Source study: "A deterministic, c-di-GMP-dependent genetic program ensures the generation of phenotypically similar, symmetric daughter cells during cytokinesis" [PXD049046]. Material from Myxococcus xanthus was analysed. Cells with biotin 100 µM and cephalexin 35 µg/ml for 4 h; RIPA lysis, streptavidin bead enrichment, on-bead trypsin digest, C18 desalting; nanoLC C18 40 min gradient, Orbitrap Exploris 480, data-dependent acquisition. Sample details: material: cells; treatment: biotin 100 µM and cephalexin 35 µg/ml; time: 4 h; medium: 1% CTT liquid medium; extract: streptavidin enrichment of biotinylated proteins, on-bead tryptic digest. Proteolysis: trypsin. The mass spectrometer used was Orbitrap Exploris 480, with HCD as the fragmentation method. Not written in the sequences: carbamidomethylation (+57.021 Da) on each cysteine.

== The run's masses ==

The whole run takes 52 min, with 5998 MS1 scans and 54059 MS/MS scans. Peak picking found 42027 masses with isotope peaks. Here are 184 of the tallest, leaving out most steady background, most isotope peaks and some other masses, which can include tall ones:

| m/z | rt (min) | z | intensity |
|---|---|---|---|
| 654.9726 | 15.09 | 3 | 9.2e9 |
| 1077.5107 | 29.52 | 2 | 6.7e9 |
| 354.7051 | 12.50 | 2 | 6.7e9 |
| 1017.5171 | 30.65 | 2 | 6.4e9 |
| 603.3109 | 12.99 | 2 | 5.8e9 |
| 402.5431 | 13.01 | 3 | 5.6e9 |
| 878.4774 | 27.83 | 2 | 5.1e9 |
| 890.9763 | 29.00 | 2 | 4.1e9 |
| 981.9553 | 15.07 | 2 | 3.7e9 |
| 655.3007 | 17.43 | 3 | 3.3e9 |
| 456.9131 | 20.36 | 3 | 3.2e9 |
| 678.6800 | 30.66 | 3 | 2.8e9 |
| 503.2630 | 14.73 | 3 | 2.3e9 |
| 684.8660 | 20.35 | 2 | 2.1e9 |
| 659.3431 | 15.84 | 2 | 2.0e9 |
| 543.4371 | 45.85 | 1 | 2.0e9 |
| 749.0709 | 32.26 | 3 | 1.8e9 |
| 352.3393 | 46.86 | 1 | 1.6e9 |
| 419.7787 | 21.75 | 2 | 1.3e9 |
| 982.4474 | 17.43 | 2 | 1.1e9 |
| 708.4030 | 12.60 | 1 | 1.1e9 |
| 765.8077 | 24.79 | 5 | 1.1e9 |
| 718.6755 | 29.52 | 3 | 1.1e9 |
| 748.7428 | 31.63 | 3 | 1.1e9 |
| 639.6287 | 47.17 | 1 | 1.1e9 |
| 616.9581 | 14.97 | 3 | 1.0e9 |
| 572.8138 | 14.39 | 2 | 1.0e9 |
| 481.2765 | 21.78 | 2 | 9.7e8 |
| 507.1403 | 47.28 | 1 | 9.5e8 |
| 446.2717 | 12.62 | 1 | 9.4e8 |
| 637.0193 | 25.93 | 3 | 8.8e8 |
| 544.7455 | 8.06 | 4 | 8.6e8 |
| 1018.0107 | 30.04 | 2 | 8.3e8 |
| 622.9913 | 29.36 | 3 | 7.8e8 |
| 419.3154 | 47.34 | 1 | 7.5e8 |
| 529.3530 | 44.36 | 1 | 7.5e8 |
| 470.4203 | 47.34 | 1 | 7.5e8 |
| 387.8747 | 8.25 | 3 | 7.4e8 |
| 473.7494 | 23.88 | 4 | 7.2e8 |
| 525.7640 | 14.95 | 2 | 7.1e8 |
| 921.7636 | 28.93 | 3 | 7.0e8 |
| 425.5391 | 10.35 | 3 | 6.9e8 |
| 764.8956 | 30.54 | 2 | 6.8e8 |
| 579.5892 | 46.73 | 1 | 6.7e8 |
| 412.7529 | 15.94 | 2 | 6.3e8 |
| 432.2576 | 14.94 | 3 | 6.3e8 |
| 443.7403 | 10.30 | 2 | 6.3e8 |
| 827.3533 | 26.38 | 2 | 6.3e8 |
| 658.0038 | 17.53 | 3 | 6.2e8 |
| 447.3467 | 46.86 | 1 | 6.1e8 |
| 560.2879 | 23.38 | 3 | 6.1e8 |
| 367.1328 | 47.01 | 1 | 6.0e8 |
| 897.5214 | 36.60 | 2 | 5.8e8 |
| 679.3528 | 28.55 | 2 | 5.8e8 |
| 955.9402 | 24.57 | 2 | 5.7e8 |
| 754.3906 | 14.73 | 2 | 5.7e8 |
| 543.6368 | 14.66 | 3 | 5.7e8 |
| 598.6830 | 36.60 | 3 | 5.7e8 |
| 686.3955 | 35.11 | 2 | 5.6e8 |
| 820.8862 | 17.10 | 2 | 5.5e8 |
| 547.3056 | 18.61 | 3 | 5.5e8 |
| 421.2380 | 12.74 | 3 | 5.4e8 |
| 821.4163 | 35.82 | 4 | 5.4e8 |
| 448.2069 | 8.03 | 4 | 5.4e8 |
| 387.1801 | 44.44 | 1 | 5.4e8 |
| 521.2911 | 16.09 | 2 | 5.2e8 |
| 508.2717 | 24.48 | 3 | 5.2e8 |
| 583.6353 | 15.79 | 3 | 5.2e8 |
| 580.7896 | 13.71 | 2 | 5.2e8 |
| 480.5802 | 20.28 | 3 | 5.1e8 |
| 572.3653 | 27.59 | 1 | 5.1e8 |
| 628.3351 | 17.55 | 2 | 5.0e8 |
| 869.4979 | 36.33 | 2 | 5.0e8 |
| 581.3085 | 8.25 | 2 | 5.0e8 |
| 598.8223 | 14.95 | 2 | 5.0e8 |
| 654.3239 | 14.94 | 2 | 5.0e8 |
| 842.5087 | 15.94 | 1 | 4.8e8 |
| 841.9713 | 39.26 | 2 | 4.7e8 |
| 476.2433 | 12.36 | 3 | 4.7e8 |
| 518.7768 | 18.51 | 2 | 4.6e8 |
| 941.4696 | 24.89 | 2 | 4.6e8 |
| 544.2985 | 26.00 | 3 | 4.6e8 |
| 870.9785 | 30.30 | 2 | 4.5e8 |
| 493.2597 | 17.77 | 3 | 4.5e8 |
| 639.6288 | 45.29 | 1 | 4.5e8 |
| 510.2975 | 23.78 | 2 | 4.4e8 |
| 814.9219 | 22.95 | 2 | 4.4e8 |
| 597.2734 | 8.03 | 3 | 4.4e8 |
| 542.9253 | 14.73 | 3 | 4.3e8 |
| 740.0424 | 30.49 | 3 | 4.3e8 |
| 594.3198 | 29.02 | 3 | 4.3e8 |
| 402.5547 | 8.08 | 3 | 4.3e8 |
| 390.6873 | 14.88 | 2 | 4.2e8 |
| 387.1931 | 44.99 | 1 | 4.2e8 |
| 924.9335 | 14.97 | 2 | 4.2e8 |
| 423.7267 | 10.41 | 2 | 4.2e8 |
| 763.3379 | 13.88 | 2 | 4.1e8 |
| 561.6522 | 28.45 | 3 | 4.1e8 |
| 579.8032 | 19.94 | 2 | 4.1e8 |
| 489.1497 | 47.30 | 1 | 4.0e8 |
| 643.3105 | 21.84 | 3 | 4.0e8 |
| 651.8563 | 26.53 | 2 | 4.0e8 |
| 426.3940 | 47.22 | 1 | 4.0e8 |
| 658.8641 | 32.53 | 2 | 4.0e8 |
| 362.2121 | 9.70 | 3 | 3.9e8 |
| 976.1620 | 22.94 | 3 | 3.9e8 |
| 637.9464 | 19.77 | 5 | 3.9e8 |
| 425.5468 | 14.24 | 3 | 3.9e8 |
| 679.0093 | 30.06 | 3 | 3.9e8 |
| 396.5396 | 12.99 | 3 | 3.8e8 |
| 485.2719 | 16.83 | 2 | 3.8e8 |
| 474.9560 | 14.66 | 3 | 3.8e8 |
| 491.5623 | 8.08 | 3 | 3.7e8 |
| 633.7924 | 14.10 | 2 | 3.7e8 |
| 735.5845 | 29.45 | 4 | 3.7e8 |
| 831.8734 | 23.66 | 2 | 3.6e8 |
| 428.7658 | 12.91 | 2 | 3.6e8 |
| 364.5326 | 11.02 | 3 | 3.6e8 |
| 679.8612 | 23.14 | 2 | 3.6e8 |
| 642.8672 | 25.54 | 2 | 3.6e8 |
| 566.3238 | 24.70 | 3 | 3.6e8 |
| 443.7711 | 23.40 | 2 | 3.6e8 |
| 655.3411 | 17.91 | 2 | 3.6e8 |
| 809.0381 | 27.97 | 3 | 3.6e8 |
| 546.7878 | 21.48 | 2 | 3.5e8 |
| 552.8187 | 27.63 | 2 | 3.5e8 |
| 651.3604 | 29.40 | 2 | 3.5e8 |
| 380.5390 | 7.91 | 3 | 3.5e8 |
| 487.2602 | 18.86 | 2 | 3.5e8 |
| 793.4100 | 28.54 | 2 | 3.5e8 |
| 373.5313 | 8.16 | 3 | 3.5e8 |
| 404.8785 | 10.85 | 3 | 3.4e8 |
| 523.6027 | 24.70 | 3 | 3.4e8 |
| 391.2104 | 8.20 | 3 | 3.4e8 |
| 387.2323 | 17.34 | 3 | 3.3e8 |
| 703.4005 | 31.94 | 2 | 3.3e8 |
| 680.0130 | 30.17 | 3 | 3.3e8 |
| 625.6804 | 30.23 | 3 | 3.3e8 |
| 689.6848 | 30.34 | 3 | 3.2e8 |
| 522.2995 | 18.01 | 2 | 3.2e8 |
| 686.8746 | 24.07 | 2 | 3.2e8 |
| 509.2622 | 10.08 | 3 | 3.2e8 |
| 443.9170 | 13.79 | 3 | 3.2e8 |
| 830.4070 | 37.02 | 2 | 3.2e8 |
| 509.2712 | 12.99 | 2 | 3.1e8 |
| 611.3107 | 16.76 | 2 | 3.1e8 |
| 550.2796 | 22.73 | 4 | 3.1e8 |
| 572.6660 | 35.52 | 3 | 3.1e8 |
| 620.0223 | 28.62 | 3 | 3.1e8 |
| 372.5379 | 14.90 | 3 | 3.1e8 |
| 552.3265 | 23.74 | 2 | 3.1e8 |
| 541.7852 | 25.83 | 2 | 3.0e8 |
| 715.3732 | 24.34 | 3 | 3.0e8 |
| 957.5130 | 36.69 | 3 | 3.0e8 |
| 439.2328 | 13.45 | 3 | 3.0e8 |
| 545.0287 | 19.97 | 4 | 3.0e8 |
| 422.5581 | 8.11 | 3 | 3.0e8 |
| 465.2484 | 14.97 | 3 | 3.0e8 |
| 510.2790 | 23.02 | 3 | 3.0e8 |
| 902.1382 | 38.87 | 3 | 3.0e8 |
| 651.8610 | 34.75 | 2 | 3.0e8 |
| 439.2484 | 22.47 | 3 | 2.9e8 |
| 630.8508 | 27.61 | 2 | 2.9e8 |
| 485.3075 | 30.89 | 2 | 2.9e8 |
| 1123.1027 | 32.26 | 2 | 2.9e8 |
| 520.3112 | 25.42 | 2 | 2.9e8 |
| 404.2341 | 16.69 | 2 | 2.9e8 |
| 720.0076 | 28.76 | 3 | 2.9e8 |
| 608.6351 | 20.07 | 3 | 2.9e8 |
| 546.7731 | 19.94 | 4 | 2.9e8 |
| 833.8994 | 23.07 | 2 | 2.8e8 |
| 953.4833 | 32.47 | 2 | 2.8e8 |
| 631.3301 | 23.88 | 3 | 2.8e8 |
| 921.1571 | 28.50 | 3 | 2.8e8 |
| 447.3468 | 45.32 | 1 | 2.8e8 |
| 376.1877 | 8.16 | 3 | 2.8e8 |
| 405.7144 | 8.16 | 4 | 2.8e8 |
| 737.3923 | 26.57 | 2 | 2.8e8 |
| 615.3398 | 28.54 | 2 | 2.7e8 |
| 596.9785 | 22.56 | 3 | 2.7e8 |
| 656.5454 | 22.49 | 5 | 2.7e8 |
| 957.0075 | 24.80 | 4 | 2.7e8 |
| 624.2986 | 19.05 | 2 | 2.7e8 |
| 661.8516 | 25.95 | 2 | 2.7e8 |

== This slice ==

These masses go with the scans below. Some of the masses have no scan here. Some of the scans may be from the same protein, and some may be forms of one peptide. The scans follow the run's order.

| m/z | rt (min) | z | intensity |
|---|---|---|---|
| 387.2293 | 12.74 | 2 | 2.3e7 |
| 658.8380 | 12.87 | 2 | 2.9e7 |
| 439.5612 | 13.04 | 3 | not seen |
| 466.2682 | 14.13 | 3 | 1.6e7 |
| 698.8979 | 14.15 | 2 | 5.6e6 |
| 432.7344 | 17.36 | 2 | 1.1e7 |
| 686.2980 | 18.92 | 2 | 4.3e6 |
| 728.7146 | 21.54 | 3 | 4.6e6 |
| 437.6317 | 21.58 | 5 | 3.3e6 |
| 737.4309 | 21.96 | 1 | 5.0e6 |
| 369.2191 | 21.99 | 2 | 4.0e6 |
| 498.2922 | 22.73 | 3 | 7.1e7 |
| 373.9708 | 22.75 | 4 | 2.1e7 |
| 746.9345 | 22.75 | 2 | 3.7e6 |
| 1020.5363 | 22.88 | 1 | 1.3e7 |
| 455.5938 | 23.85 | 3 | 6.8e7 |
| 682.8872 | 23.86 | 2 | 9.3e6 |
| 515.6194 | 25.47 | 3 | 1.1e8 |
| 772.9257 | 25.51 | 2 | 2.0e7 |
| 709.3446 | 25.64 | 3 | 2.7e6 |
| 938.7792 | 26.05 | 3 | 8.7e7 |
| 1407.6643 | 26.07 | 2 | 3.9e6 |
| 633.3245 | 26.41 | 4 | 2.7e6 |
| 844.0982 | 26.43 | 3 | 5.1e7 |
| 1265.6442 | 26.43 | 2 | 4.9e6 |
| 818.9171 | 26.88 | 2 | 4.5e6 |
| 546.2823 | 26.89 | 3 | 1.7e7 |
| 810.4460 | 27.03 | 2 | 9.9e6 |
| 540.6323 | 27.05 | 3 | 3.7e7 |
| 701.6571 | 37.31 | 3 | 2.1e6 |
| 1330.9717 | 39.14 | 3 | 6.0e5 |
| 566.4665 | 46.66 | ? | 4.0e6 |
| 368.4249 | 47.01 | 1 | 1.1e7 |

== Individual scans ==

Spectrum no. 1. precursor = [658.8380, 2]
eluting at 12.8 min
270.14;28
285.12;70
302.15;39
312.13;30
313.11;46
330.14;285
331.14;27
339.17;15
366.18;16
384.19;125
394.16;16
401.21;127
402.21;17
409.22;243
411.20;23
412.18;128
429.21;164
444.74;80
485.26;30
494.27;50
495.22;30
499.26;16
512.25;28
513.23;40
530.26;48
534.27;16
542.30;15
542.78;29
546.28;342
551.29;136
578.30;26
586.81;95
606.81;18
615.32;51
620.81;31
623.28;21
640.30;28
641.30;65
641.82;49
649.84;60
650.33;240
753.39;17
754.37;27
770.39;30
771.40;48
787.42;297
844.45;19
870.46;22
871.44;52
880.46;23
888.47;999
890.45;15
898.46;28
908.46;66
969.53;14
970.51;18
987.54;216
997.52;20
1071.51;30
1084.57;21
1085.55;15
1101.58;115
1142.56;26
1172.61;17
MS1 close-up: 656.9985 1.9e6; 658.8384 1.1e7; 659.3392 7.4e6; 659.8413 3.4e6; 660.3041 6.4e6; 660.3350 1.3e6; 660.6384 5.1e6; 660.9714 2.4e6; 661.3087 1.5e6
Explained peaks: 409.22 = y3 +YAR; 546.28 = y4 +H; 787.42 = y6 +QL; 888.47 = y7 +T; 444.74 = y7^2; 987.54 = y8 +V; 494.27 = y8^2; 1101.58 = y9 +N; 551.29 = y9^2; 1172.61 = y10 +A; 586.81 = y10^2; 615.32 = y11^2 +G; 330.14 = b4; 429.21 = b5 +V; 530.26 = b6 +T; 771.40 = b8 +QL; 908.46 = b9 +H; 1142.56 = b11 +YA; 770.39 = y6-NH3; 870.46 = y7-H2O; 871.44 = y7-NH3; 969.53 = y8-H2O; 970.51 = y8-NH3; 485.26 = y8-H2O^2; 542.78 = y9-NH3^2; 578.30 = y10-NH3^2; 606.81 = y11-NH3^2; 312.13 = b4-H2O; 313.11 = b4-NH3; 411.20 = b5-H2O; 412.18 = b5-NH3; 512.25 = b6-H2O; 513.23 = b6-NH3; 753.39 = b8-H2O; 754.37 = b8-NH3; 890.45 = b9-H2O; 302.15 = a4; 401.21 = a5; 880.46 = a9; 649.84 = p-H2O^2; 650.33 = p-NH3^2
Plausible peptides: {"SGANVTQLHYAR": 0.99}

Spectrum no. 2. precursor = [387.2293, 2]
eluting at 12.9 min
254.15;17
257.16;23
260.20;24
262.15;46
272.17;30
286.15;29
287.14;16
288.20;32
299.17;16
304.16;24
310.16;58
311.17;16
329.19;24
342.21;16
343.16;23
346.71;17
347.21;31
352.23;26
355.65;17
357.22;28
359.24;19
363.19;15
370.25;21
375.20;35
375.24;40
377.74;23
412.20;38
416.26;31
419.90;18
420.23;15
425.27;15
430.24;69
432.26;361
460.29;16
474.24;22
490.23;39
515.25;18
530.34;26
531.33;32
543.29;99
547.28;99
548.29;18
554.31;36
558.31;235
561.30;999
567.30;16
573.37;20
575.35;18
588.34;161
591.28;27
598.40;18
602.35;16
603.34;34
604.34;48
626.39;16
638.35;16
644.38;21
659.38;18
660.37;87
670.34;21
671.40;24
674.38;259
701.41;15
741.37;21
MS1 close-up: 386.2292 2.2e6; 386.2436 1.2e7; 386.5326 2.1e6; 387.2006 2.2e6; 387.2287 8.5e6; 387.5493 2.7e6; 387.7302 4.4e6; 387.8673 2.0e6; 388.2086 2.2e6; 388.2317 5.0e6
Explained peaks: 262.15 = y2 +SR; 375.24 = y3 +I; 432.26 = y4 +G; 561.30 = y5 +E; 674.38 = y6 +L; 543.29 = y5-H2O
Plausible peptides: {"VLEGISR": 0.98}

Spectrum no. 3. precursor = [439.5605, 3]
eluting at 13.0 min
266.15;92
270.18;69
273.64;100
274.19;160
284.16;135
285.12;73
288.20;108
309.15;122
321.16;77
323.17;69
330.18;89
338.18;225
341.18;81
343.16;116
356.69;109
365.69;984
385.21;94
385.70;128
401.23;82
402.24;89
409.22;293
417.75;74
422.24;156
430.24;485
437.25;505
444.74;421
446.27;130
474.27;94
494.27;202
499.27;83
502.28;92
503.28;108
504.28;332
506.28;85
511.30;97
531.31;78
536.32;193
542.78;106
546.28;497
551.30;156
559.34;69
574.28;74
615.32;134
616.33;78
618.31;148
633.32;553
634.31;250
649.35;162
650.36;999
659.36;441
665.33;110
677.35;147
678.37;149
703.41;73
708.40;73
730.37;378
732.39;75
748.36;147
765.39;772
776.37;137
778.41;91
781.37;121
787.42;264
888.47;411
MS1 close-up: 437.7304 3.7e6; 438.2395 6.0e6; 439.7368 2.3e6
The same neutral mass as scan 1, in a different charge state and at about the same time. Recurring here: that scan's y3, y4, y6, y7, y7^2, y8^2, y9^2 and y11^2.
Explained peaks: 409.22 = y3 +YAR; 546.28 = y4 +H; 273.64 = y4^2; 659.36 = y5 +L; 330.18 = y5^2; 787.42 = y6 +Q; 888.47 = y7 +T; 444.74 = y7^2; 494.27 = y8^2 +V; 551.30 = y9^2 +N; 615.32 = y11^2 +GA; 385.70 = y6-NH3^2; 542.78 = y9-NH3^2
Plausible peptides: {"SGANVTQLHYAR": 0.98}

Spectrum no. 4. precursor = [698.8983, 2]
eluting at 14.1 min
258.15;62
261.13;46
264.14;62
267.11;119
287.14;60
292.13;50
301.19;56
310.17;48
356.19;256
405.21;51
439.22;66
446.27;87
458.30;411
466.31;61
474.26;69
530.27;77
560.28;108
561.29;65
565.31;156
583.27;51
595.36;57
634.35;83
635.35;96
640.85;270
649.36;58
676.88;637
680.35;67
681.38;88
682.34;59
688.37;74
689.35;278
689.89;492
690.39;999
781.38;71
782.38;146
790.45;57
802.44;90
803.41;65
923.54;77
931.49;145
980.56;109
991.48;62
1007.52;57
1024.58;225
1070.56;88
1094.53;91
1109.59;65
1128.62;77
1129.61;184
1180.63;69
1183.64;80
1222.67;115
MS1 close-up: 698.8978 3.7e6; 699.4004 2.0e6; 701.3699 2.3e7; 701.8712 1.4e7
Explained peaks: 474.26 = y4; 689.35 = y6 +SQ; 802.44 = y7 +I; 931.49 = y8 +E; 649.36 = y11^2 +PLR; 466.31 = b4; 595.36 = b5 +E; 923.54 = b8 +ISQ; 1024.58 = b9 +T; 1222.67 = b11 +PT; 356.19 = y3-NH3; 1070.56 = y9-NH3; 1183.64 = y10-NH3; 640.85 = y11-NH3^2; 689.89 = p-H2O^2; 690.39 = p-NH3^2
Plausible peptides: {"VPLREISQTPTR": 0.99}

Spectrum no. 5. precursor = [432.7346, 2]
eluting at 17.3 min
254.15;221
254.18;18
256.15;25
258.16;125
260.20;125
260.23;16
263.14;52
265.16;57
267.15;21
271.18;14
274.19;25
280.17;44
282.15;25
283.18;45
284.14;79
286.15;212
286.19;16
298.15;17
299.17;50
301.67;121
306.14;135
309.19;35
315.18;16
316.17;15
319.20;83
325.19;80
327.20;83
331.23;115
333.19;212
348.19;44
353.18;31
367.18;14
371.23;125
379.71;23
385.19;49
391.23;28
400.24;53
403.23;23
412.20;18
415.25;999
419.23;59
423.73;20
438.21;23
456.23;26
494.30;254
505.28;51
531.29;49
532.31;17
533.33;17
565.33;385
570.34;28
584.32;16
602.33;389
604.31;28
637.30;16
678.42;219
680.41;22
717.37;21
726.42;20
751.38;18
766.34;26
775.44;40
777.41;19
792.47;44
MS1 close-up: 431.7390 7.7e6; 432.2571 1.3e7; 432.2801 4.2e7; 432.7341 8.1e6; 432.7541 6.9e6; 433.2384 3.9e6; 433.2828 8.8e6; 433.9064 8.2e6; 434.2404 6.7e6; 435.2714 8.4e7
Explained peaks: 319.20 = y3 +TAK; 505.28 = y4 +W; 602.33 = y5 +P; 301.67 = y5^2; 263.14 = b2 +YV; 584.32 = y5-H2O; 423.73 = p-H2O^2
Plausible peptides: {"YVPWTAK": 0.80}
Likely interfering peptide: ANIAYALK, charge 2, m/z 432.25; its peaks: 260.20 = y2; 299.17 = b3; 331.23 = y3; 494.30 = y4; 565.33 = y5; 604.31 = b6; 678.42 = y6; 792.47 = y7

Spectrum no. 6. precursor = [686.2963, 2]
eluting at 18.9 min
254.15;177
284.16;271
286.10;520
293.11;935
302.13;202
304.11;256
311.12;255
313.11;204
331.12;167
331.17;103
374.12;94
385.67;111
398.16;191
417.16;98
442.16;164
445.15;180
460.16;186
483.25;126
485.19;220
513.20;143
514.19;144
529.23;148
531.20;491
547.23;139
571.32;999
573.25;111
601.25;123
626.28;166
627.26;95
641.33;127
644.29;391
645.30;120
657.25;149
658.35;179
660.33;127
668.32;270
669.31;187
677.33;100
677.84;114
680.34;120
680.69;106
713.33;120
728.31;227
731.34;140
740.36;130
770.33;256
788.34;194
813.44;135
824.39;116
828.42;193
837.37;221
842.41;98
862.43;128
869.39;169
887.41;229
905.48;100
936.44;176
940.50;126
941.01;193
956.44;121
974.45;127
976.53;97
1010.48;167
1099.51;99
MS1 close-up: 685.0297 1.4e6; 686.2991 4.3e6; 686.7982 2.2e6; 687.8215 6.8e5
Explained peaks: 311.12 = y2 +EY; 398.16 = y3 +S; 485.19 = y4 +S; 728.31 = y7 +SGV; 331.12 = b3 +NDT; 460.16 = b4 +E; 531.20 = b5 +A; 644.29 = b6 +L; 788.34 = b8 +SG; 887.41 = b9 +V; 974.45 = b10 +S; 293.11 = y2-H2O; 313.11 = b3-H2O; 442.16 = b4-H2O; 513.20 = b5-H2O; 626.28 = b6-H2O; 627.26 = b6-NH3; 770.33 = b8-H2O; 869.39 = b9-H2O; 956.44 = b10-H2O; 286.10 = internal-SSE-H2O; 302.13 = internal-TEA; 304.11 = internal-SSE; 417.16 = internal-DTEA
Plausible peptides: {"NDTEALSGVSSEY": 0.99}

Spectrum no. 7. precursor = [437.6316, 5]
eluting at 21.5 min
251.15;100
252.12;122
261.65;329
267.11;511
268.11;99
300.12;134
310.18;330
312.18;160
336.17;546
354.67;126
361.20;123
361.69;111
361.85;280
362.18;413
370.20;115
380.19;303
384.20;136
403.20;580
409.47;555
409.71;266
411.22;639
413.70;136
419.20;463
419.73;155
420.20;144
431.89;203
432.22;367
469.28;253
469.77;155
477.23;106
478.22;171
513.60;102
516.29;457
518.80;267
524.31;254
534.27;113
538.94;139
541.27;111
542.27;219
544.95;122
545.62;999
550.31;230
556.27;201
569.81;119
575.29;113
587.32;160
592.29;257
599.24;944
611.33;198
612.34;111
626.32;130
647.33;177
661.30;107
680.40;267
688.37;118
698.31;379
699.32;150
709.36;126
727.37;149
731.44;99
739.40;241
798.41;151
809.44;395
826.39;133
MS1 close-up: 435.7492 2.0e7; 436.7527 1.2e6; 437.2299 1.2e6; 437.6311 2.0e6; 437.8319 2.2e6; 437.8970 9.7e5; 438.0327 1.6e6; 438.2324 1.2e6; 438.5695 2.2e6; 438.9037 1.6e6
Explained peaks: 310.18 = y2 +YK; 411.22 = y3 +T; 524.31 = y4 +I; 680.40 = y6 +GV; 809.44 = y7 +E; 518.80 = y9^2 +VK; 545.62 = y14^3; 267.11 = b2 +EH; 380.19 = b3 +L; 362.18 = b3-H2O; 419.20 = b4-H2O; 599.24 = internal-PDRDD; 698.31 = internal-PDRDDV
Plausible peptides: {"EHLGLPDRDDVKEGVITYK": 0.99}
Likely interfering peptide: VFHIETALNNR, charge 3, m/z 438.57; its peaks: 403.20 = y3; 516.29 = y4; 727.37 = b6; 798.41 = b7

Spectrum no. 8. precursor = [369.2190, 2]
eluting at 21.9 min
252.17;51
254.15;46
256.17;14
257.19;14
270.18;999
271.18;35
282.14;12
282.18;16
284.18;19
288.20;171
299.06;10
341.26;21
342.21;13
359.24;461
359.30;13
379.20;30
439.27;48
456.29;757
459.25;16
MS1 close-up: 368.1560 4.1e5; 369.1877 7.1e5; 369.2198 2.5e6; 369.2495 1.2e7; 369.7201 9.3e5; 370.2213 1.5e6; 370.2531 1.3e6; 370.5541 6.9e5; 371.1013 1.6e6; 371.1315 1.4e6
Explained peaks: 288.20 = y2 +LR; 359.24 = y3 +A; 456.29 = y4 +P; 282.14 = b3 +[-17.0265]-QGL; 379.20 = b4 +P; 271.18 = y2-NH3; 342.21 = y3-NH3; 439.27 = y4-NH3; 254.15 = a3; 282.18 = internal-LPA
Plausible peptides: {"[-17.0265]-QGLPALR": 0.98}

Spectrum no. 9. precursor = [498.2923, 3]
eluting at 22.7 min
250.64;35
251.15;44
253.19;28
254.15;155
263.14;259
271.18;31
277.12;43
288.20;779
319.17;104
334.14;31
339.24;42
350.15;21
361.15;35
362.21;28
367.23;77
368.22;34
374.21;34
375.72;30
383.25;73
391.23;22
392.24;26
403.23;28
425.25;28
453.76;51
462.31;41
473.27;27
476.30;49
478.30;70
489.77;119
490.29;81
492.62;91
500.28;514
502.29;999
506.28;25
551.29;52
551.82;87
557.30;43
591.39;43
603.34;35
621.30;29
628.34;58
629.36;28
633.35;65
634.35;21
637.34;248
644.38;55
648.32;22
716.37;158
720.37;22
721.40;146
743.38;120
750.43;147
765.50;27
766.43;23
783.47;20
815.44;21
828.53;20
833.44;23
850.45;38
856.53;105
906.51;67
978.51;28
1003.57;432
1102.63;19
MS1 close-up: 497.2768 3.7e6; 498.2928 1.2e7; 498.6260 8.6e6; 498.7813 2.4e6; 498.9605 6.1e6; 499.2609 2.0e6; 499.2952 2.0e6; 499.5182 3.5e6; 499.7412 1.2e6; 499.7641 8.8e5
Explained peaks: 288.20 = y2 +LR; 403.23 = y3 +D; 500.28 = y4 +P; 250.64 = y4^2; 637.34 = y5 +H; 319.17 = y5^2; 750.43 = y6 +L; 375.72 = y6^2; 425.25 = y7^2 +V; 906.51 = y8 +G; 453.76 = y8^2; 1003.57 = y9 +P; 502.29 = y9^2; 1102.63 = y10 +V; 551.82 = y10^2; 368.22 = y10^3; 633.35 = y11^2 +Y; 391.23 = b3 +KVY; 644.38 = b6 +VPG; 856.53 = b8 +VL; 603.34 = b11^2 +HPD; 271.18 = y2-NH3; 374.21 = b3-NH3; 473.27 = b4-NH3; 828.53 = a8; 492.62 = p-NH3^3; 251.15 = internal-LH; 254.15 = internal-VPG; 263.14 = internal-VY; 350.15 = internal-HPD; 362.21 = internal-VYV; 367.23 = internal-PGVL
Plausible peptides: {"KVYVPGVLHPDLR": 0.99}

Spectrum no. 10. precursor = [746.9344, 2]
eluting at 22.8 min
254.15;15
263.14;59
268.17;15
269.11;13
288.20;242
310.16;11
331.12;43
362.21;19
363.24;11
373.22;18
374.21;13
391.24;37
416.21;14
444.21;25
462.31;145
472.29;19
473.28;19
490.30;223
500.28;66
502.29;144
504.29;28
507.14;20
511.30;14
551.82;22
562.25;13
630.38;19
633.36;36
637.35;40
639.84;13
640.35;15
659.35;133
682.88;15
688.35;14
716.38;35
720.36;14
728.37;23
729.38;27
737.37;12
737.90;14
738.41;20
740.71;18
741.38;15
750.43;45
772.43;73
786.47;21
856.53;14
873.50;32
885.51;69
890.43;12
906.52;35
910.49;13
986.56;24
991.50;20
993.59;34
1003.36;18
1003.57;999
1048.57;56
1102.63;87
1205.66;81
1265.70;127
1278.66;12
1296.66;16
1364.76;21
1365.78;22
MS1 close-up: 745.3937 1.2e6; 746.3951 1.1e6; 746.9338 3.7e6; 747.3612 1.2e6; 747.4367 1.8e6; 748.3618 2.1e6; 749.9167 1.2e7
Same neutral mass as scan 9, at another charge and at about the same time. Recurring here: scan 9's y5, y6, y8, y9, y9^2, y10, y10^2 and y11^2.
Explained peaks: 288.20 = y2 +LR; 500.28 = y4 +PD; 637.35 = y5 +H; 750.43 = y6 +L; 906.52 = y8 +GV; 1003.57 = y9 +P; 502.29 = y9^2; 1102.63 = y10 +V; 551.82 = y10^2; 1265.70 = y11 +Y; 633.36 = y11^2; 1364.76 = y12 +V; 682.88 = y12^2; 391.24 = b3 +KVY; 490.30 = b4 +V; 856.53 = b8; 993.59 = b9 +H; 1205.66 = b11 +PD; 373.22 = b3-H2O; 374.21 = b3-NH3; 472.29 = b4-H2O; 473.28 = b4-NH3; 363.24 = a3; 462.31 = a4; 254.15 = internal-VPG; 263.14 = internal-VY; 362.21 = internal-VYV; 504.29 = internal-PGVLH
Plausible peptides: {"KVYVPGVLHPDLR": 0.99}

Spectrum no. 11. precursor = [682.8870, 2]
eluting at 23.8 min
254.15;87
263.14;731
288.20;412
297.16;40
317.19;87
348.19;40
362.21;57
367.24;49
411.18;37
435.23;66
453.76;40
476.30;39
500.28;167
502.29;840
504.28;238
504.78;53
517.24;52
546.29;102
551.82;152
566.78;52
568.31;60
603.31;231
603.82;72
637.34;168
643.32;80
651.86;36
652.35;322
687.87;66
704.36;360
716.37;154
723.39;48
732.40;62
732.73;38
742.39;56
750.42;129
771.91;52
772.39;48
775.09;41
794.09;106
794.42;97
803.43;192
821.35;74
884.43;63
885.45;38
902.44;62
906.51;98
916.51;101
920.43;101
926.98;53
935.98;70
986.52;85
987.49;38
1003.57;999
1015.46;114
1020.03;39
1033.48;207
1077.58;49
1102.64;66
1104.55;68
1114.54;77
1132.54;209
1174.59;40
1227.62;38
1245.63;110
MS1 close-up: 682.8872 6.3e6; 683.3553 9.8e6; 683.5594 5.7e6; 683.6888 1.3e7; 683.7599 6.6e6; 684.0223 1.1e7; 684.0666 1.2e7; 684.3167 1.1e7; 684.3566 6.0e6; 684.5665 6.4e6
Relative to scan 10, the neutral mass is about 128.09 Da lighter. Shared peaks include that scan's y4, y5, y6, y8, y9, y9^2, y10 and y10^2. Shifted by that mass: scan 10's b3 to 263.14 (b2 here), b4 to 362.21 (b3 here), b11 to 1077.58 (b10 here).
Explained peaks: 288.20 = y2 +LR; 500.28 = y4 +PD; 637.34 = y5 +H; 750.42 = y6 +L; 906.51 = y8 +GV; 453.76 = y8^2; 1003.57 = y9 +P; 502.29 = y9^2; 1102.64 = y10 +V; 551.82 = y10^2; 263.14 = b2 +VY; 362.21 = b3 +V; 1077.58 = b10; 254.15 = internal-VPG; 367.24 = internal-PGVL
Plausible peptides: {"VYVPGVLHPDLR": 0.99}

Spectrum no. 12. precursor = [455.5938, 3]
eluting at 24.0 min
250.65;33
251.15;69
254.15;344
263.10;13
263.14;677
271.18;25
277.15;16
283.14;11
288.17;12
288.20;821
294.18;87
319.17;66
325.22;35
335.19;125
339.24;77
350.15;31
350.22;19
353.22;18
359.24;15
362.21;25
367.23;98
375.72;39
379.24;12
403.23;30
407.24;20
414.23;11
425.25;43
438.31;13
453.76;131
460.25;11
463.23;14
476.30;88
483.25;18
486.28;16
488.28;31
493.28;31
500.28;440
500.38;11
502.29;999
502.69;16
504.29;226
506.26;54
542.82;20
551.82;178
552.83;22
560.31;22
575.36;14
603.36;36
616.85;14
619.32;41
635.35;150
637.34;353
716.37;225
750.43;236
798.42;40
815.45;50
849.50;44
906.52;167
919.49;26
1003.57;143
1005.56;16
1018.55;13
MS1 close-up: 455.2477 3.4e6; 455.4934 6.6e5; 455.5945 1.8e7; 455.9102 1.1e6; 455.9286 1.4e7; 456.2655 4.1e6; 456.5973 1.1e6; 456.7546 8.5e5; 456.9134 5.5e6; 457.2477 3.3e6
Same neutral mass as scan 11, at another charge and at about the same time. The peaks in common include scan 11's y4, y5, y6, y8, y8^2, y9, y9^2 and y10^2.
Explained peaks: 288.20 = y2 +LR; 403.23 = y3 +D; 500.28 = y4 +P; 250.65 = y4^2; 637.34 = y5 +H; 319.17 = y5^2; 750.43 = y6 +L; 375.72 = y6^2; 849.50 = y7 +V; 425.25 = y7^2; 906.52 = y8 +G; 453.76 = y8^2; 1003.57 = y9 +P; 502.29 = y9^2; 335.19 = y9^3; 551.82 = y10^2 +V; 263.14 = b2 +VY; 362.21 = b3 +V; 271.18 = y2-NH3; 483.25 = y4-NH3; 493.28 = y9-H2O^2; 542.82 = y10-H2O^2; 251.15 = internal-LH; 254.15 = internal-VPG; 350.15 = internal-HPD; 350.22 = internal-VLH; 353.22 = internal-VPGV; 367.23 = internal-PGVL; 407.24 = internal-GVLH; 463.23 = internal-LHPD; 504.29 = internal-PGVLH
Plausible peptides: {"VYVPGVLHPDLR": 0.99}

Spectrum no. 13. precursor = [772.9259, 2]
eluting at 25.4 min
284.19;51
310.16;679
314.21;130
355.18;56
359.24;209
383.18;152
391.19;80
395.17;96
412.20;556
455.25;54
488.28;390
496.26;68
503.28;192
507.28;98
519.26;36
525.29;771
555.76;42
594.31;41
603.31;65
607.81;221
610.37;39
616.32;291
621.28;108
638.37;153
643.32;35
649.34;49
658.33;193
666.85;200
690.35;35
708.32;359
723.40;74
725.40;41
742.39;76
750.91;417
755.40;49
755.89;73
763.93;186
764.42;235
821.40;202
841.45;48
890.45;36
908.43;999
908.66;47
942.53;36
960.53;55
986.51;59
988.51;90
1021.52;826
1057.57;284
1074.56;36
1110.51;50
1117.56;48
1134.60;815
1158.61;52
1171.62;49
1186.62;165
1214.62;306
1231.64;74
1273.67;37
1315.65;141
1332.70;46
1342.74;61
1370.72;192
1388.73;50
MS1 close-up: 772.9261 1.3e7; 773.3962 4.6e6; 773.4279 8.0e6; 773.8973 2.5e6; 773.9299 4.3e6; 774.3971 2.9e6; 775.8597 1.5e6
Explained peaks: 359.24 = y3 +IAR; 488.28 = y4 +E; 603.31 = y5 +D; 503.28 = y8^2 +FVR; 1134.60 = y9 +E; 1231.64 = y10 +P; 616.32 = y10^2; 1332.70 = y11 +T; 666.85 = y11^2; 723.40 = y12^2 +I; 314.21 = b3 +VIT; 942.53 = b8; 1057.57 = b9 +D; 1186.62 = b10 +E; 1370.72 = b12 +IA; 742.39 = y6-NH3; 841.45 = y7-NH3; 988.51 = y8-NH3; 1117.56 = y9-NH3; 1214.62 = y10-NH3; 607.81 = y10-NH3^2; 1315.65 = y11-NH3; 658.33 = y11-NH3^2; 1158.61 = a10; 1342.74 = a12; 763.93 = p-H2O^2; 764.42 = p-NH3^2
Plausible peptides: {"VITPEFVRDEIAR": 0.99}

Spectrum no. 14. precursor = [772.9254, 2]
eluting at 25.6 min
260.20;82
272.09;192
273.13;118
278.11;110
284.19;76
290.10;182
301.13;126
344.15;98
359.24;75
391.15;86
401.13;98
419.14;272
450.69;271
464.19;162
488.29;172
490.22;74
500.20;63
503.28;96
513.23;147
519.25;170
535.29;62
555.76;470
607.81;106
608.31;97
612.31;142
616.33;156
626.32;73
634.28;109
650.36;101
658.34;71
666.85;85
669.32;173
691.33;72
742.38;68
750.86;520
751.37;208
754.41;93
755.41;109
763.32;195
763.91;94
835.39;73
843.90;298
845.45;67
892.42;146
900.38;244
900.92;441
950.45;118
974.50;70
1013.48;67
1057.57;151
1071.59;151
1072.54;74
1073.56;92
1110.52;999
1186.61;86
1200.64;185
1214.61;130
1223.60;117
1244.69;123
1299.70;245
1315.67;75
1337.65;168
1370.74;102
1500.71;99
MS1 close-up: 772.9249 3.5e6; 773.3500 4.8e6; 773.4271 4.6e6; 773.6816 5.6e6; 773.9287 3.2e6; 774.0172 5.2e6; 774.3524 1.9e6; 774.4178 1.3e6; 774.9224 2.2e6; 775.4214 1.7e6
Same precursor as scan 13 and at about the same time. Shared peaks include scan 13's b9, b10, b12, y3, y4, y8^2, y10^2 and y11^2.
Explained peaks: 359.24 = y3 +IAR; 488.29 = y4 +E; 503.28 = y8^2; 616.33 = y10^2 +PE; 666.85 = y11^2 +T; 1057.57 = b9; 1186.61 = b10 +E; 1299.70 = b11 +I; 650.36 = b11^2; 1370.74 = b12 +A; 1214.61 = y10-NH3; 607.81 = y10-NH3^2; 1315.67 = y11-NH3; 658.34 = y11-NH3^2; 763.91 = p-H2O^2
Plausible peptides: {"VITPEFVRDEIAR": 0.99}
Likely interfering peptide: SSDEVNWYNLPIHEDGSEAR, charge 3, m/z 773.35; its peaks: 290.10 = b3; 419.14 = b4; 519.25 = y5; 634.28 = y6; 763.32 = y7; 900.38 = y8; 1110.52 = y10; 1223.60 = y11; 1337.65 = y12; 1500.71 = y13

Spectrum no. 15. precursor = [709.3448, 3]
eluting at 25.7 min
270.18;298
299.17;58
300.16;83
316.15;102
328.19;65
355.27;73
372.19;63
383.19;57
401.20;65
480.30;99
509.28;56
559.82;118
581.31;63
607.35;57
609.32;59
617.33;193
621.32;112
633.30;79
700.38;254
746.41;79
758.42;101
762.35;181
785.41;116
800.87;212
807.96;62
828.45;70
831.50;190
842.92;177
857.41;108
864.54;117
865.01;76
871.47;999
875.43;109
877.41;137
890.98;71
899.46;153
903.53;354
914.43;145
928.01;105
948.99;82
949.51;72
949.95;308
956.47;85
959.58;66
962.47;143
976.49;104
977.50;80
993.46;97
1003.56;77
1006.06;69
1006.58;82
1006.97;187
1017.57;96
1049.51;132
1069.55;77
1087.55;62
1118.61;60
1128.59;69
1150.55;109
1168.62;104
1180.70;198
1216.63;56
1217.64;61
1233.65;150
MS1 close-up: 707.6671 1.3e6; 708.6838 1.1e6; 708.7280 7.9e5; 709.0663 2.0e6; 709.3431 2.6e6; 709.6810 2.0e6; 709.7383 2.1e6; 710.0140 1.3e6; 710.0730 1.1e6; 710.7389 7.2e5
Explained peaks: no assignments
Plausible peptides: no peptide assigned

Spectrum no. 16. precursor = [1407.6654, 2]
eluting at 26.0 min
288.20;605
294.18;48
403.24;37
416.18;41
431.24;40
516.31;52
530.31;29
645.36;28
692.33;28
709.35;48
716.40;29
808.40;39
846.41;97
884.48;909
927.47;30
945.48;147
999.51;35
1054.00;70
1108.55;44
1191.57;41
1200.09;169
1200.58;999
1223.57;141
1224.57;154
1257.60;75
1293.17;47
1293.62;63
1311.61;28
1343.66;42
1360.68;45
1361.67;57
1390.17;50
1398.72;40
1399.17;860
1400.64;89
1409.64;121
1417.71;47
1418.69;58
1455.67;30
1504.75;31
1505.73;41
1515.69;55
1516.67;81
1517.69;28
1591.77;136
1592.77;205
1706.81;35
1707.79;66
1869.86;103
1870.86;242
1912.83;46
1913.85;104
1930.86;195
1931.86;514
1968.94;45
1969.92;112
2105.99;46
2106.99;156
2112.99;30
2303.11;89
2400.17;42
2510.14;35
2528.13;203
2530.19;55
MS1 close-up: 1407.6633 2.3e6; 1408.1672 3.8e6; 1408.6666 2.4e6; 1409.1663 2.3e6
Explained peaks: 288.20 = y2 +LR; 403.24 = y3 +D; 516.31 = y4 +L; 645.36 = y5 +E; 716.40 = y6 +A; 884.48 = y8 +PA; 999.51 = y9 +D; 1360.68 = y12 +PYT; 1417.71 = y13 +G; 1504.75 = y14 +S; 1591.77 = y15 +S; 1706.81 = y16 +D; 1869.86 = y17 +Y; 1968.94 = y18 +V; 2105.99 = y19 +H; 1200.09 = y22^2 +PPV; 416.18 = b4; 709.35 = b7 +PPV; 846.41 = b8 +H; 945.48 = b9 +V; 1108.55 = b10 +Y; 1223.57 = b11 +D; 1930.86 = b18; 1343.66 = y12-NH3; 1191.57 = y22-NH3^2; 692.33 = b7-NH3; 927.47 = b9-H2O; 1912.83 = b18-H2O; 1913.85 = b18-NH3; 2510.14 = b24-NH3; 1311.61 = b25-H2O^2; 1399.17 = p-NH3^2; 294.18 = internal-PPV; 431.24 = internal-PPVH; 530.31 = internal-PPVHV; 1224.57 = b11 iso1; 1592.77 = y15 iso1
Plausible peptides: {"ETANPPVHVYDSSGPYTDPAAELDLR": 0.99}

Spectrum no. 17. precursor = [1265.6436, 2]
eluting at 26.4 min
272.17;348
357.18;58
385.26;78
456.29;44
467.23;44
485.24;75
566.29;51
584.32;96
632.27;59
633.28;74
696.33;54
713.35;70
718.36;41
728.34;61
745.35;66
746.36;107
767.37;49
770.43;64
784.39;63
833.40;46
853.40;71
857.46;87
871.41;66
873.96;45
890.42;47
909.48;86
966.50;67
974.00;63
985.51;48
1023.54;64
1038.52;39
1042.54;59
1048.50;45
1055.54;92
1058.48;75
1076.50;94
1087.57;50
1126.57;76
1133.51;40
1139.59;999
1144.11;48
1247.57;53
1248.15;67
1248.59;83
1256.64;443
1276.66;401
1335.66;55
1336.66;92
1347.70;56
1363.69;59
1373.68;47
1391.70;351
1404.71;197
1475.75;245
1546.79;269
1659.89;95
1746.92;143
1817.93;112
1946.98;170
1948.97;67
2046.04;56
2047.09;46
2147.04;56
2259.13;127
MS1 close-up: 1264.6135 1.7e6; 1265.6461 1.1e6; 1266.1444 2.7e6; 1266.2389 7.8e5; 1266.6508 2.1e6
Explained peaks: 272.17 = y2 +PR; 385.26 = y3 +I; 456.29 = y4 +A; 770.43 = y7 +WGA; 857.46 = y8 +S; 985.51 = y9 +Q; 1042.54 = y10 +G; 1139.59 = y11 +P; 1276.66 = y12 +H; 1404.71 = y13 +Q; 1475.75 = y14 +A; 1546.79 = y15 +A; 1659.89 = y16 +L; 1746.92 = y17 +S; 873.96 = y17^2; 1817.93 = y18 +A; 909.48 = y18^2; 1946.98 = y19 +E; 974.00 = y19^2; 2046.04 = y20 +V; 1023.54 = y20^2; 1087.57 = y21^2 +Q; 1144.11 = y22^2 +L; 357.18 = b3 +ENL; 485.24 = b4 +Q; 713.35 = b6 +VE; 784.39 = b7 +A; 871.41 = b8 +S; 1055.54 = b10 +LA; 1126.57 = b11 +A; 1391.70 = b13 +QH; 2259.13 = b22; 467.23 = b4-H2O; 566.29 = b5-H2O; 696.33 = b6-NH3; 767.37 = b7-NH3; 853.40 = b8-H2O; 966.50 = b9-H2O; 1038.52 = b10-NH3; 1373.68 = b13-H2O; 1363.69 = a13; 1256.64 = p-H2O^2
Plausible peptides: {"ENLQVEASLAAQHPGQSWGAAIPR": 0.99}

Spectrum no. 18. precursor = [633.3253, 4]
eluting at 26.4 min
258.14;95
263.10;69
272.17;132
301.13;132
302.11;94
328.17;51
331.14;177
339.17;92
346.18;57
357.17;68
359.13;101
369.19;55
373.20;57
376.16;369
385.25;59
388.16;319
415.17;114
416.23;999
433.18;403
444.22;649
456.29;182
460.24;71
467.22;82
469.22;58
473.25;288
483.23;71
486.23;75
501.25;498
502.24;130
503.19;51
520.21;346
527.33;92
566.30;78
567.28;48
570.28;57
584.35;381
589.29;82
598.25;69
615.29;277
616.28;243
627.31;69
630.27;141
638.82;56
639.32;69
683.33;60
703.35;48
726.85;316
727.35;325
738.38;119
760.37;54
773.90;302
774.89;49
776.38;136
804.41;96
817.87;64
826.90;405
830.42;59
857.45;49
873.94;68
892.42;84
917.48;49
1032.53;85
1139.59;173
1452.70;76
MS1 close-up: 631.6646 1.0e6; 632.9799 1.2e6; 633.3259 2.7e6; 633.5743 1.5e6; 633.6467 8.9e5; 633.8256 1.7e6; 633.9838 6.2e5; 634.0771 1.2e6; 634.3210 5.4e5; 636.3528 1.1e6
The same neutral mass as scan 17, at another charge and at about the same time. Recurring here: that scan's b3, y2, y3, y4, y8, y11 and y17^2.
Explained peaks: 272.17 = y2 +PR; 385.25 = y3 +I; 456.29 = y4 +A; 527.33 = y5 +A; 584.35 = y6 +G; 857.45 = y8 +SW; 1139.59 = y11 +PGQ; 638.82 = y12^2 +H; 738.38 = y14^2 +AQ; 773.90 = y15^2 +A; 830.42 = y16^2 +L; 873.94 = y17^2 +S; 357.17 = b3 +ENL; 339.17 = b3-H2O; 467.22 = b4-H2O; 566.30 = b5-H2O; 567.28 = b5-NH3; 639.32 = y12^2 iso1
Plausible peptides: {"ENLQVEASLAAQHPGQSWGAAIPR": 0.99}

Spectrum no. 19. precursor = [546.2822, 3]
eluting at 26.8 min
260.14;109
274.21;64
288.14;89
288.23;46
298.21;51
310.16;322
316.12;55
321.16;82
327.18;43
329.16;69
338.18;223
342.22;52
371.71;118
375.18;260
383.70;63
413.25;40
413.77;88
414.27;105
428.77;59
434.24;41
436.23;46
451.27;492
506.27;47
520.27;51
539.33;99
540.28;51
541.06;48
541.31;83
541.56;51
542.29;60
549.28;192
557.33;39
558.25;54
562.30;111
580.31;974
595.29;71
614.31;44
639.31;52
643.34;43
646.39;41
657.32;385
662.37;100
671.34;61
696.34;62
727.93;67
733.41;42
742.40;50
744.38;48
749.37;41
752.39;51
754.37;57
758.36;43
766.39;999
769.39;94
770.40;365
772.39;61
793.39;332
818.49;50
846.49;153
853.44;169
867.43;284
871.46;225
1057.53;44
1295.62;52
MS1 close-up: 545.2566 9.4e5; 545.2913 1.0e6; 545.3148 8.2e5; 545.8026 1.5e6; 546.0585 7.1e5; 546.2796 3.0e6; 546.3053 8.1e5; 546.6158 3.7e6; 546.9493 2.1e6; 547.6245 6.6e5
Explained peaks: 338.18 = y2 +YR; 451.27 = y3 +L; 580.31 = y4 +E; 766.39 = y5 +W; 383.70 = y5^2; 867.43 = y6 +T; 1295.62 = y10; 769.39 = y13^2 +GGK; 342.22 = b4; 413.25 = b5 +A; 542.29 = b6 +E; 657.32 = b7 +D; 329.16 = b7^2; 770.40 = b8 +L; 871.46 = b9 +T; 436.23 = b9^2; 1057.53 = b10 +W; 321.16 = y2-NH3; 434.24 = y3-NH3; 562.30 = y4-H2O; 749.37 = y5-NH3; 375.18 = y5-NH3^2; 639.31 = b7-H2O; 752.39 = b8-H2O; 853.44 = b9-H2O; 520.27 = b10-H2O^2; 540.28 = p-H2O^3; 260.14 = internal-TW-CO; 288.14 = internal-TW
Plausible peptides: {"VGGKAEDLTWELYR": 0.99}

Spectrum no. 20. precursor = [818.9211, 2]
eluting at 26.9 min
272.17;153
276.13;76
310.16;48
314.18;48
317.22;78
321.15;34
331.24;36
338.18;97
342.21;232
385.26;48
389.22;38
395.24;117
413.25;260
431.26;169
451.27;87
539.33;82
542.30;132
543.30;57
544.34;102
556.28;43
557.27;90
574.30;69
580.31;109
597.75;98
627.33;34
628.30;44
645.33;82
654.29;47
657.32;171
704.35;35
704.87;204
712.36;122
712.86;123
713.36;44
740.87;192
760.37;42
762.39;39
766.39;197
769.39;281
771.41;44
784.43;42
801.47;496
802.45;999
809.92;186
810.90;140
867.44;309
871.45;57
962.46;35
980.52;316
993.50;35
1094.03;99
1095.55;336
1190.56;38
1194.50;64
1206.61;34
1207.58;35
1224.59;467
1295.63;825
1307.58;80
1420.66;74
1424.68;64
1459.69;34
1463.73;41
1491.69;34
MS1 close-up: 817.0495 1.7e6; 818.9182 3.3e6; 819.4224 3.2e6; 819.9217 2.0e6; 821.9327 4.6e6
Same neutral mass as scan 19, at another charge and at about the same time. Recurring here: that scan's b9, y2, y3, y4, y5, y6, y10 and y13^2.
Explained peaks: 338.18 = y2 +YR; 451.27 = y3 +L; 580.31 = y4 +E; 766.39 = y5 +W; 867.44 = y6 +T; 980.52 = y7 +L; 1095.55 = y8 +D; 1224.59 = y9 +E; 1295.63 = y10 +A; 712.36 = y11^2 +K; 740.87 = y12^2 +G; 769.39 = y13^2 +G; 342.21 = b4; 413.25 = b5 +A; 657.32 = b7 +ED; 871.45 = b9 +LT; 321.15 = y2-NH3; 760.37 = y13-H2O^2; 395.24 = b5-H2O; 385.26 = a5; 809.92 = p-H2O^2; 314.18 = internal-GGKA; 712.86 = y11^2 iso1
Plausible peptides: {"VGGKAEDLTWELYR": 0.99}

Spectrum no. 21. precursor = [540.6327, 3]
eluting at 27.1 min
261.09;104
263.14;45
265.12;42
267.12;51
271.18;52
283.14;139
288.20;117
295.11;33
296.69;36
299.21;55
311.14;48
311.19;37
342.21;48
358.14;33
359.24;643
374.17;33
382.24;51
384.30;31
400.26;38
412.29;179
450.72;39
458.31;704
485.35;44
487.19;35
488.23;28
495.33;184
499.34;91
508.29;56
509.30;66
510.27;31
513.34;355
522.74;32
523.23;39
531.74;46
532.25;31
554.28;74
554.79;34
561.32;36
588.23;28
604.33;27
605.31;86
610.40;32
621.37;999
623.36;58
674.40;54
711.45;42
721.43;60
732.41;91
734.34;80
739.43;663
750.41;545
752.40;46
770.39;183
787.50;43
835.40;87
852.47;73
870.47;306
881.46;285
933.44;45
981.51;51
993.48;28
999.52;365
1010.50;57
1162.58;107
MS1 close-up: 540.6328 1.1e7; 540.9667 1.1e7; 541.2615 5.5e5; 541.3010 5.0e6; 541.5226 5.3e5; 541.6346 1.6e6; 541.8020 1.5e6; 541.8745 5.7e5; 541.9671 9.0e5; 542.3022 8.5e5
Explained peaks: 288.20 = y2 +LR; 359.24 = y3 +A; 458.31 = y4 +V; 621.37 = y5 +Y; 311.19 = y5^2; 750.41 = y6 +E; 881.46 = y7 +M; 1010.50 = y8 +E; 554.28 = y9^2 +P; 299.21 = b3 +KGI; 412.29 = b4 +I; 513.34 = b5 +T; 610.40 = b6 +P; 739.43 = b7 +E; 870.47 = b8 +M; 999.52 = b9 +E; 1162.58 = b10 +Y; 271.18 = y2-NH3; 342.21 = y3-NH3; 732.41 = y6-H2O; 993.48 = y8-NH3; 495.33 = b5-H2O; 296.69 = b6-H2O^2; 721.43 = b7-H2O; 852.47 = b8-H2O; 981.51 = b9-H2O; 384.30 = a4; 485.35 = a5; 261.09 = internal-EM; 263.14 = internal-YV; 358.14 = internal-PEM; 487.19 = internal-PEME
Plausible peptides: {"KGIITPEMEYVALR": 0.99}

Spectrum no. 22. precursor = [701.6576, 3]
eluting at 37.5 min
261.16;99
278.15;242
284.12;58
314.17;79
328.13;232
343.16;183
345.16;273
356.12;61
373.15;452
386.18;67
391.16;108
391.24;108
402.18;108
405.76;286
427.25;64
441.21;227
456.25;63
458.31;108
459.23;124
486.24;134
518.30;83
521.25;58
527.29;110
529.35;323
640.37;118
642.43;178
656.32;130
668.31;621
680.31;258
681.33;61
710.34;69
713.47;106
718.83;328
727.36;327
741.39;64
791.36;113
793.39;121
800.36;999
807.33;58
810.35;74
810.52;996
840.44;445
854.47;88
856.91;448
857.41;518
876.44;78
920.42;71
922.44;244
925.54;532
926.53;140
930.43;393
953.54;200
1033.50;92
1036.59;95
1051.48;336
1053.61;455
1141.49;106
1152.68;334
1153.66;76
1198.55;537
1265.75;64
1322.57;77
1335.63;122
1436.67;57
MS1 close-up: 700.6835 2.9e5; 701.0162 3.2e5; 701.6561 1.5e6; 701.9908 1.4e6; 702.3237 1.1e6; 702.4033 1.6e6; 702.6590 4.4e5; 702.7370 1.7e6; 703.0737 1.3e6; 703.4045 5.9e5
Explained peaks: 278.15 = y2 +MK; 391.24 = y3 +I; 680.31 = y5 +CE; 793.39 = y6 +I; 922.44 = y7 +E; 1051.48 = y8 +E; 1198.55 = y9 +F; 668.31 = y10^2 +H; 1436.67 = y11 +T; 718.83 = y11^2; 800.36 = y12^2 +Y; 856.91 = y13^2 +L; 930.43 = y14^2 +F; 391.16 = b3 +ENF; 791.36 = y12-H2O^2; 373.15 = b3-H2O; 486.24 = b4-H2O; 261.16 = internal-FL; 386.18 = internal-THF; 402.18 = internal-YTH; 857.41 = y13^2 iso1
Plausible peptides: {"ENFLYTHFEEICEIMK": 0.99}
Likely interfering peptide: IAEAGVDALIVQDPAIALVAR, charge 3, m/z 702.40; its peaks: 314.17 = b3; 458.31 = y4; 529.35 = y5; 642.43 = y6; 656.32 = b7; 727.36 = b8; 810.52 = y8; 840.44 = b9; 925.54 = y9; 1152.68 = y11

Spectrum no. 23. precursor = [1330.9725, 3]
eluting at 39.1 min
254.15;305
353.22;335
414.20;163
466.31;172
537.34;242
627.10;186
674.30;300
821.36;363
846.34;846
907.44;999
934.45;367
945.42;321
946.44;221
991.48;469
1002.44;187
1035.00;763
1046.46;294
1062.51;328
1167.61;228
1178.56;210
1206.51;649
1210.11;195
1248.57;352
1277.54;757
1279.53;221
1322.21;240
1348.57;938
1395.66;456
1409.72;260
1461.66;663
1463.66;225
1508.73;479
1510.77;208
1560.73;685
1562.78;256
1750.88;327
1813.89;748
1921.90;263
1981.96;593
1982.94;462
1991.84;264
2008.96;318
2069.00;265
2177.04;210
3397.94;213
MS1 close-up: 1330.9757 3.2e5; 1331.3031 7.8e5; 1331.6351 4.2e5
Explained peaks: 846.34 = y8; 945.42 = y9 +V; 1046.46 = y10 +T; 1206.51 = y11 +C; 1277.54 = y12 +A; 1348.57 = y13 +A; 1461.66 = y14 +I; 1560.73 = y15 +V; 1813.89 = y18 +PGV; 907.44 = y18^2; 1981.96 = y20 +PA; 991.48 = y20^2; 2069.00 = y21 +S; 1035.00 = y21^2; 674.30 = b7; 821.36 = b8 +F; 934.45 = b9 +L; 1062.51 = b10 +Q; 1248.57 = b12 +DA; 1395.66 = b13 +F; 1508.73 = b14 +I; 1921.90 = b18; 2008.96 = b19 +S; 2177.04 = b21 +PA; 254.15 = internal-PGV; 353.22 = internal-PGVV; 414.20 = internal-QEGV; 466.31 = internal-PGVVI
Plausible peptides: {"SGITDAEFLQDAFIQEGVSPAPGVVIAACTVGDDEDAPK as its M+1 isotope": 0.90}

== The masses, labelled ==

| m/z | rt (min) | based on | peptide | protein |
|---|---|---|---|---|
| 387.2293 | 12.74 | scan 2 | VLEGISR | thiC |
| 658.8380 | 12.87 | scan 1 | SGANVTQLHYAR | thiC |
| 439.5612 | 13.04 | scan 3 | SGANVTQLHYAR | thiC |
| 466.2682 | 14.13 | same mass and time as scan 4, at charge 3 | VPLREISQTPTR | thiC |
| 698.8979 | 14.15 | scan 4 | VPLREISQTPTR | thiC |
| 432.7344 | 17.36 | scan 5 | YVPWTAK (uncertain) | thiC, if the peptide is right |
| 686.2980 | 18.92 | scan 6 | NDTEALSGVSSEY | thiC |
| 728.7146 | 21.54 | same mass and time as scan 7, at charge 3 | EHLGLPDRDDVKEGVITYK | thiC |
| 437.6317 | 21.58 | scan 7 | EHLGLPDRDDVKEGVITYK | thiC |
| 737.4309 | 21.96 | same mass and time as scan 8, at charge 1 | [-17.0265]-QGLPALR | thiC |
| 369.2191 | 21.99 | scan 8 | [-17.0265]-QGLPALR | thiC |
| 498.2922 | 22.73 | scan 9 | KVYVPGVLHPDLR | thiC |
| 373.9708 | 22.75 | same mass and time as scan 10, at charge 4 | KVYVPGVLHPDLR | thiC |
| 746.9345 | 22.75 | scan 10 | KVYVPGVLHPDLR | thiC |
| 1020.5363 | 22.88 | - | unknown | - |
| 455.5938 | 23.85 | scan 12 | VYVPGVLHPDLR | thiC |
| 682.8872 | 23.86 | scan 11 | VYVPGVLHPDLR | thiC |
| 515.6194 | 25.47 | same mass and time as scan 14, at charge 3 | VITPEFVRDEIAR | thiC |
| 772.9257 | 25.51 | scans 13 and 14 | VITPEFVRDEIAR | thiC |
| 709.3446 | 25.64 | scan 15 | unknown | - |
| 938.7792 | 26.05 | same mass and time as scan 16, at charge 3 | ETANPPVHVYDSSGPYTDPAAELDLR | thiC |
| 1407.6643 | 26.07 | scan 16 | ETANPPVHVYDSSGPYTDPAAELDLR | thiC |
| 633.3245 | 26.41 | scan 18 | ENLQVEASLAAQHPGQSWGAAIPR | thiC |
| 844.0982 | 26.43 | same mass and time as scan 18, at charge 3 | ENLQVEASLAAQHPGQSWGAAIPR | thiC |
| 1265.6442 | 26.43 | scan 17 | ENLQVEASLAAQHPGQSWGAAIPR | thiC |
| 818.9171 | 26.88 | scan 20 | VGGKAEDLTWELYR | thiC |
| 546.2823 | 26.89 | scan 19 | VGGKAEDLTWELYR | thiC |
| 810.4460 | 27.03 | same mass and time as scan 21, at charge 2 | KGIITPEMEYVALR | thiC |
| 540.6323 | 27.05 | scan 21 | KGIITPEMEYVALR | thiC |
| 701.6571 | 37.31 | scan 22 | ENFLYTHFEEICEIMK | thiC |
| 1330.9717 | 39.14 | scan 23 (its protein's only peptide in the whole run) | SGITDAEFLQDAFIQEGVSPAPGVVIAACTVGDDEDAPK as its M+1 isotope | Uncharacterized protein (Q1CXG2) (rests on one peptide) |
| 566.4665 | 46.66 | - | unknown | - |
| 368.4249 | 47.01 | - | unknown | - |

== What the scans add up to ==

- Scans 1, 2, 3, 4, 6, 7, 8, 9, 10, 11, 12, 13, 14, 16, 17, 18, 19, 20, 21 and 22: 14 peptides of Phosphomethylpyrimidine synthase (thiC, Q1D4L3). These scans cover residues 14-20, 28-52, 61-93, 101-113, 139-201, 295-308, 361-376 and 492-510 of its 624 residues. Scan 5 may belong here too.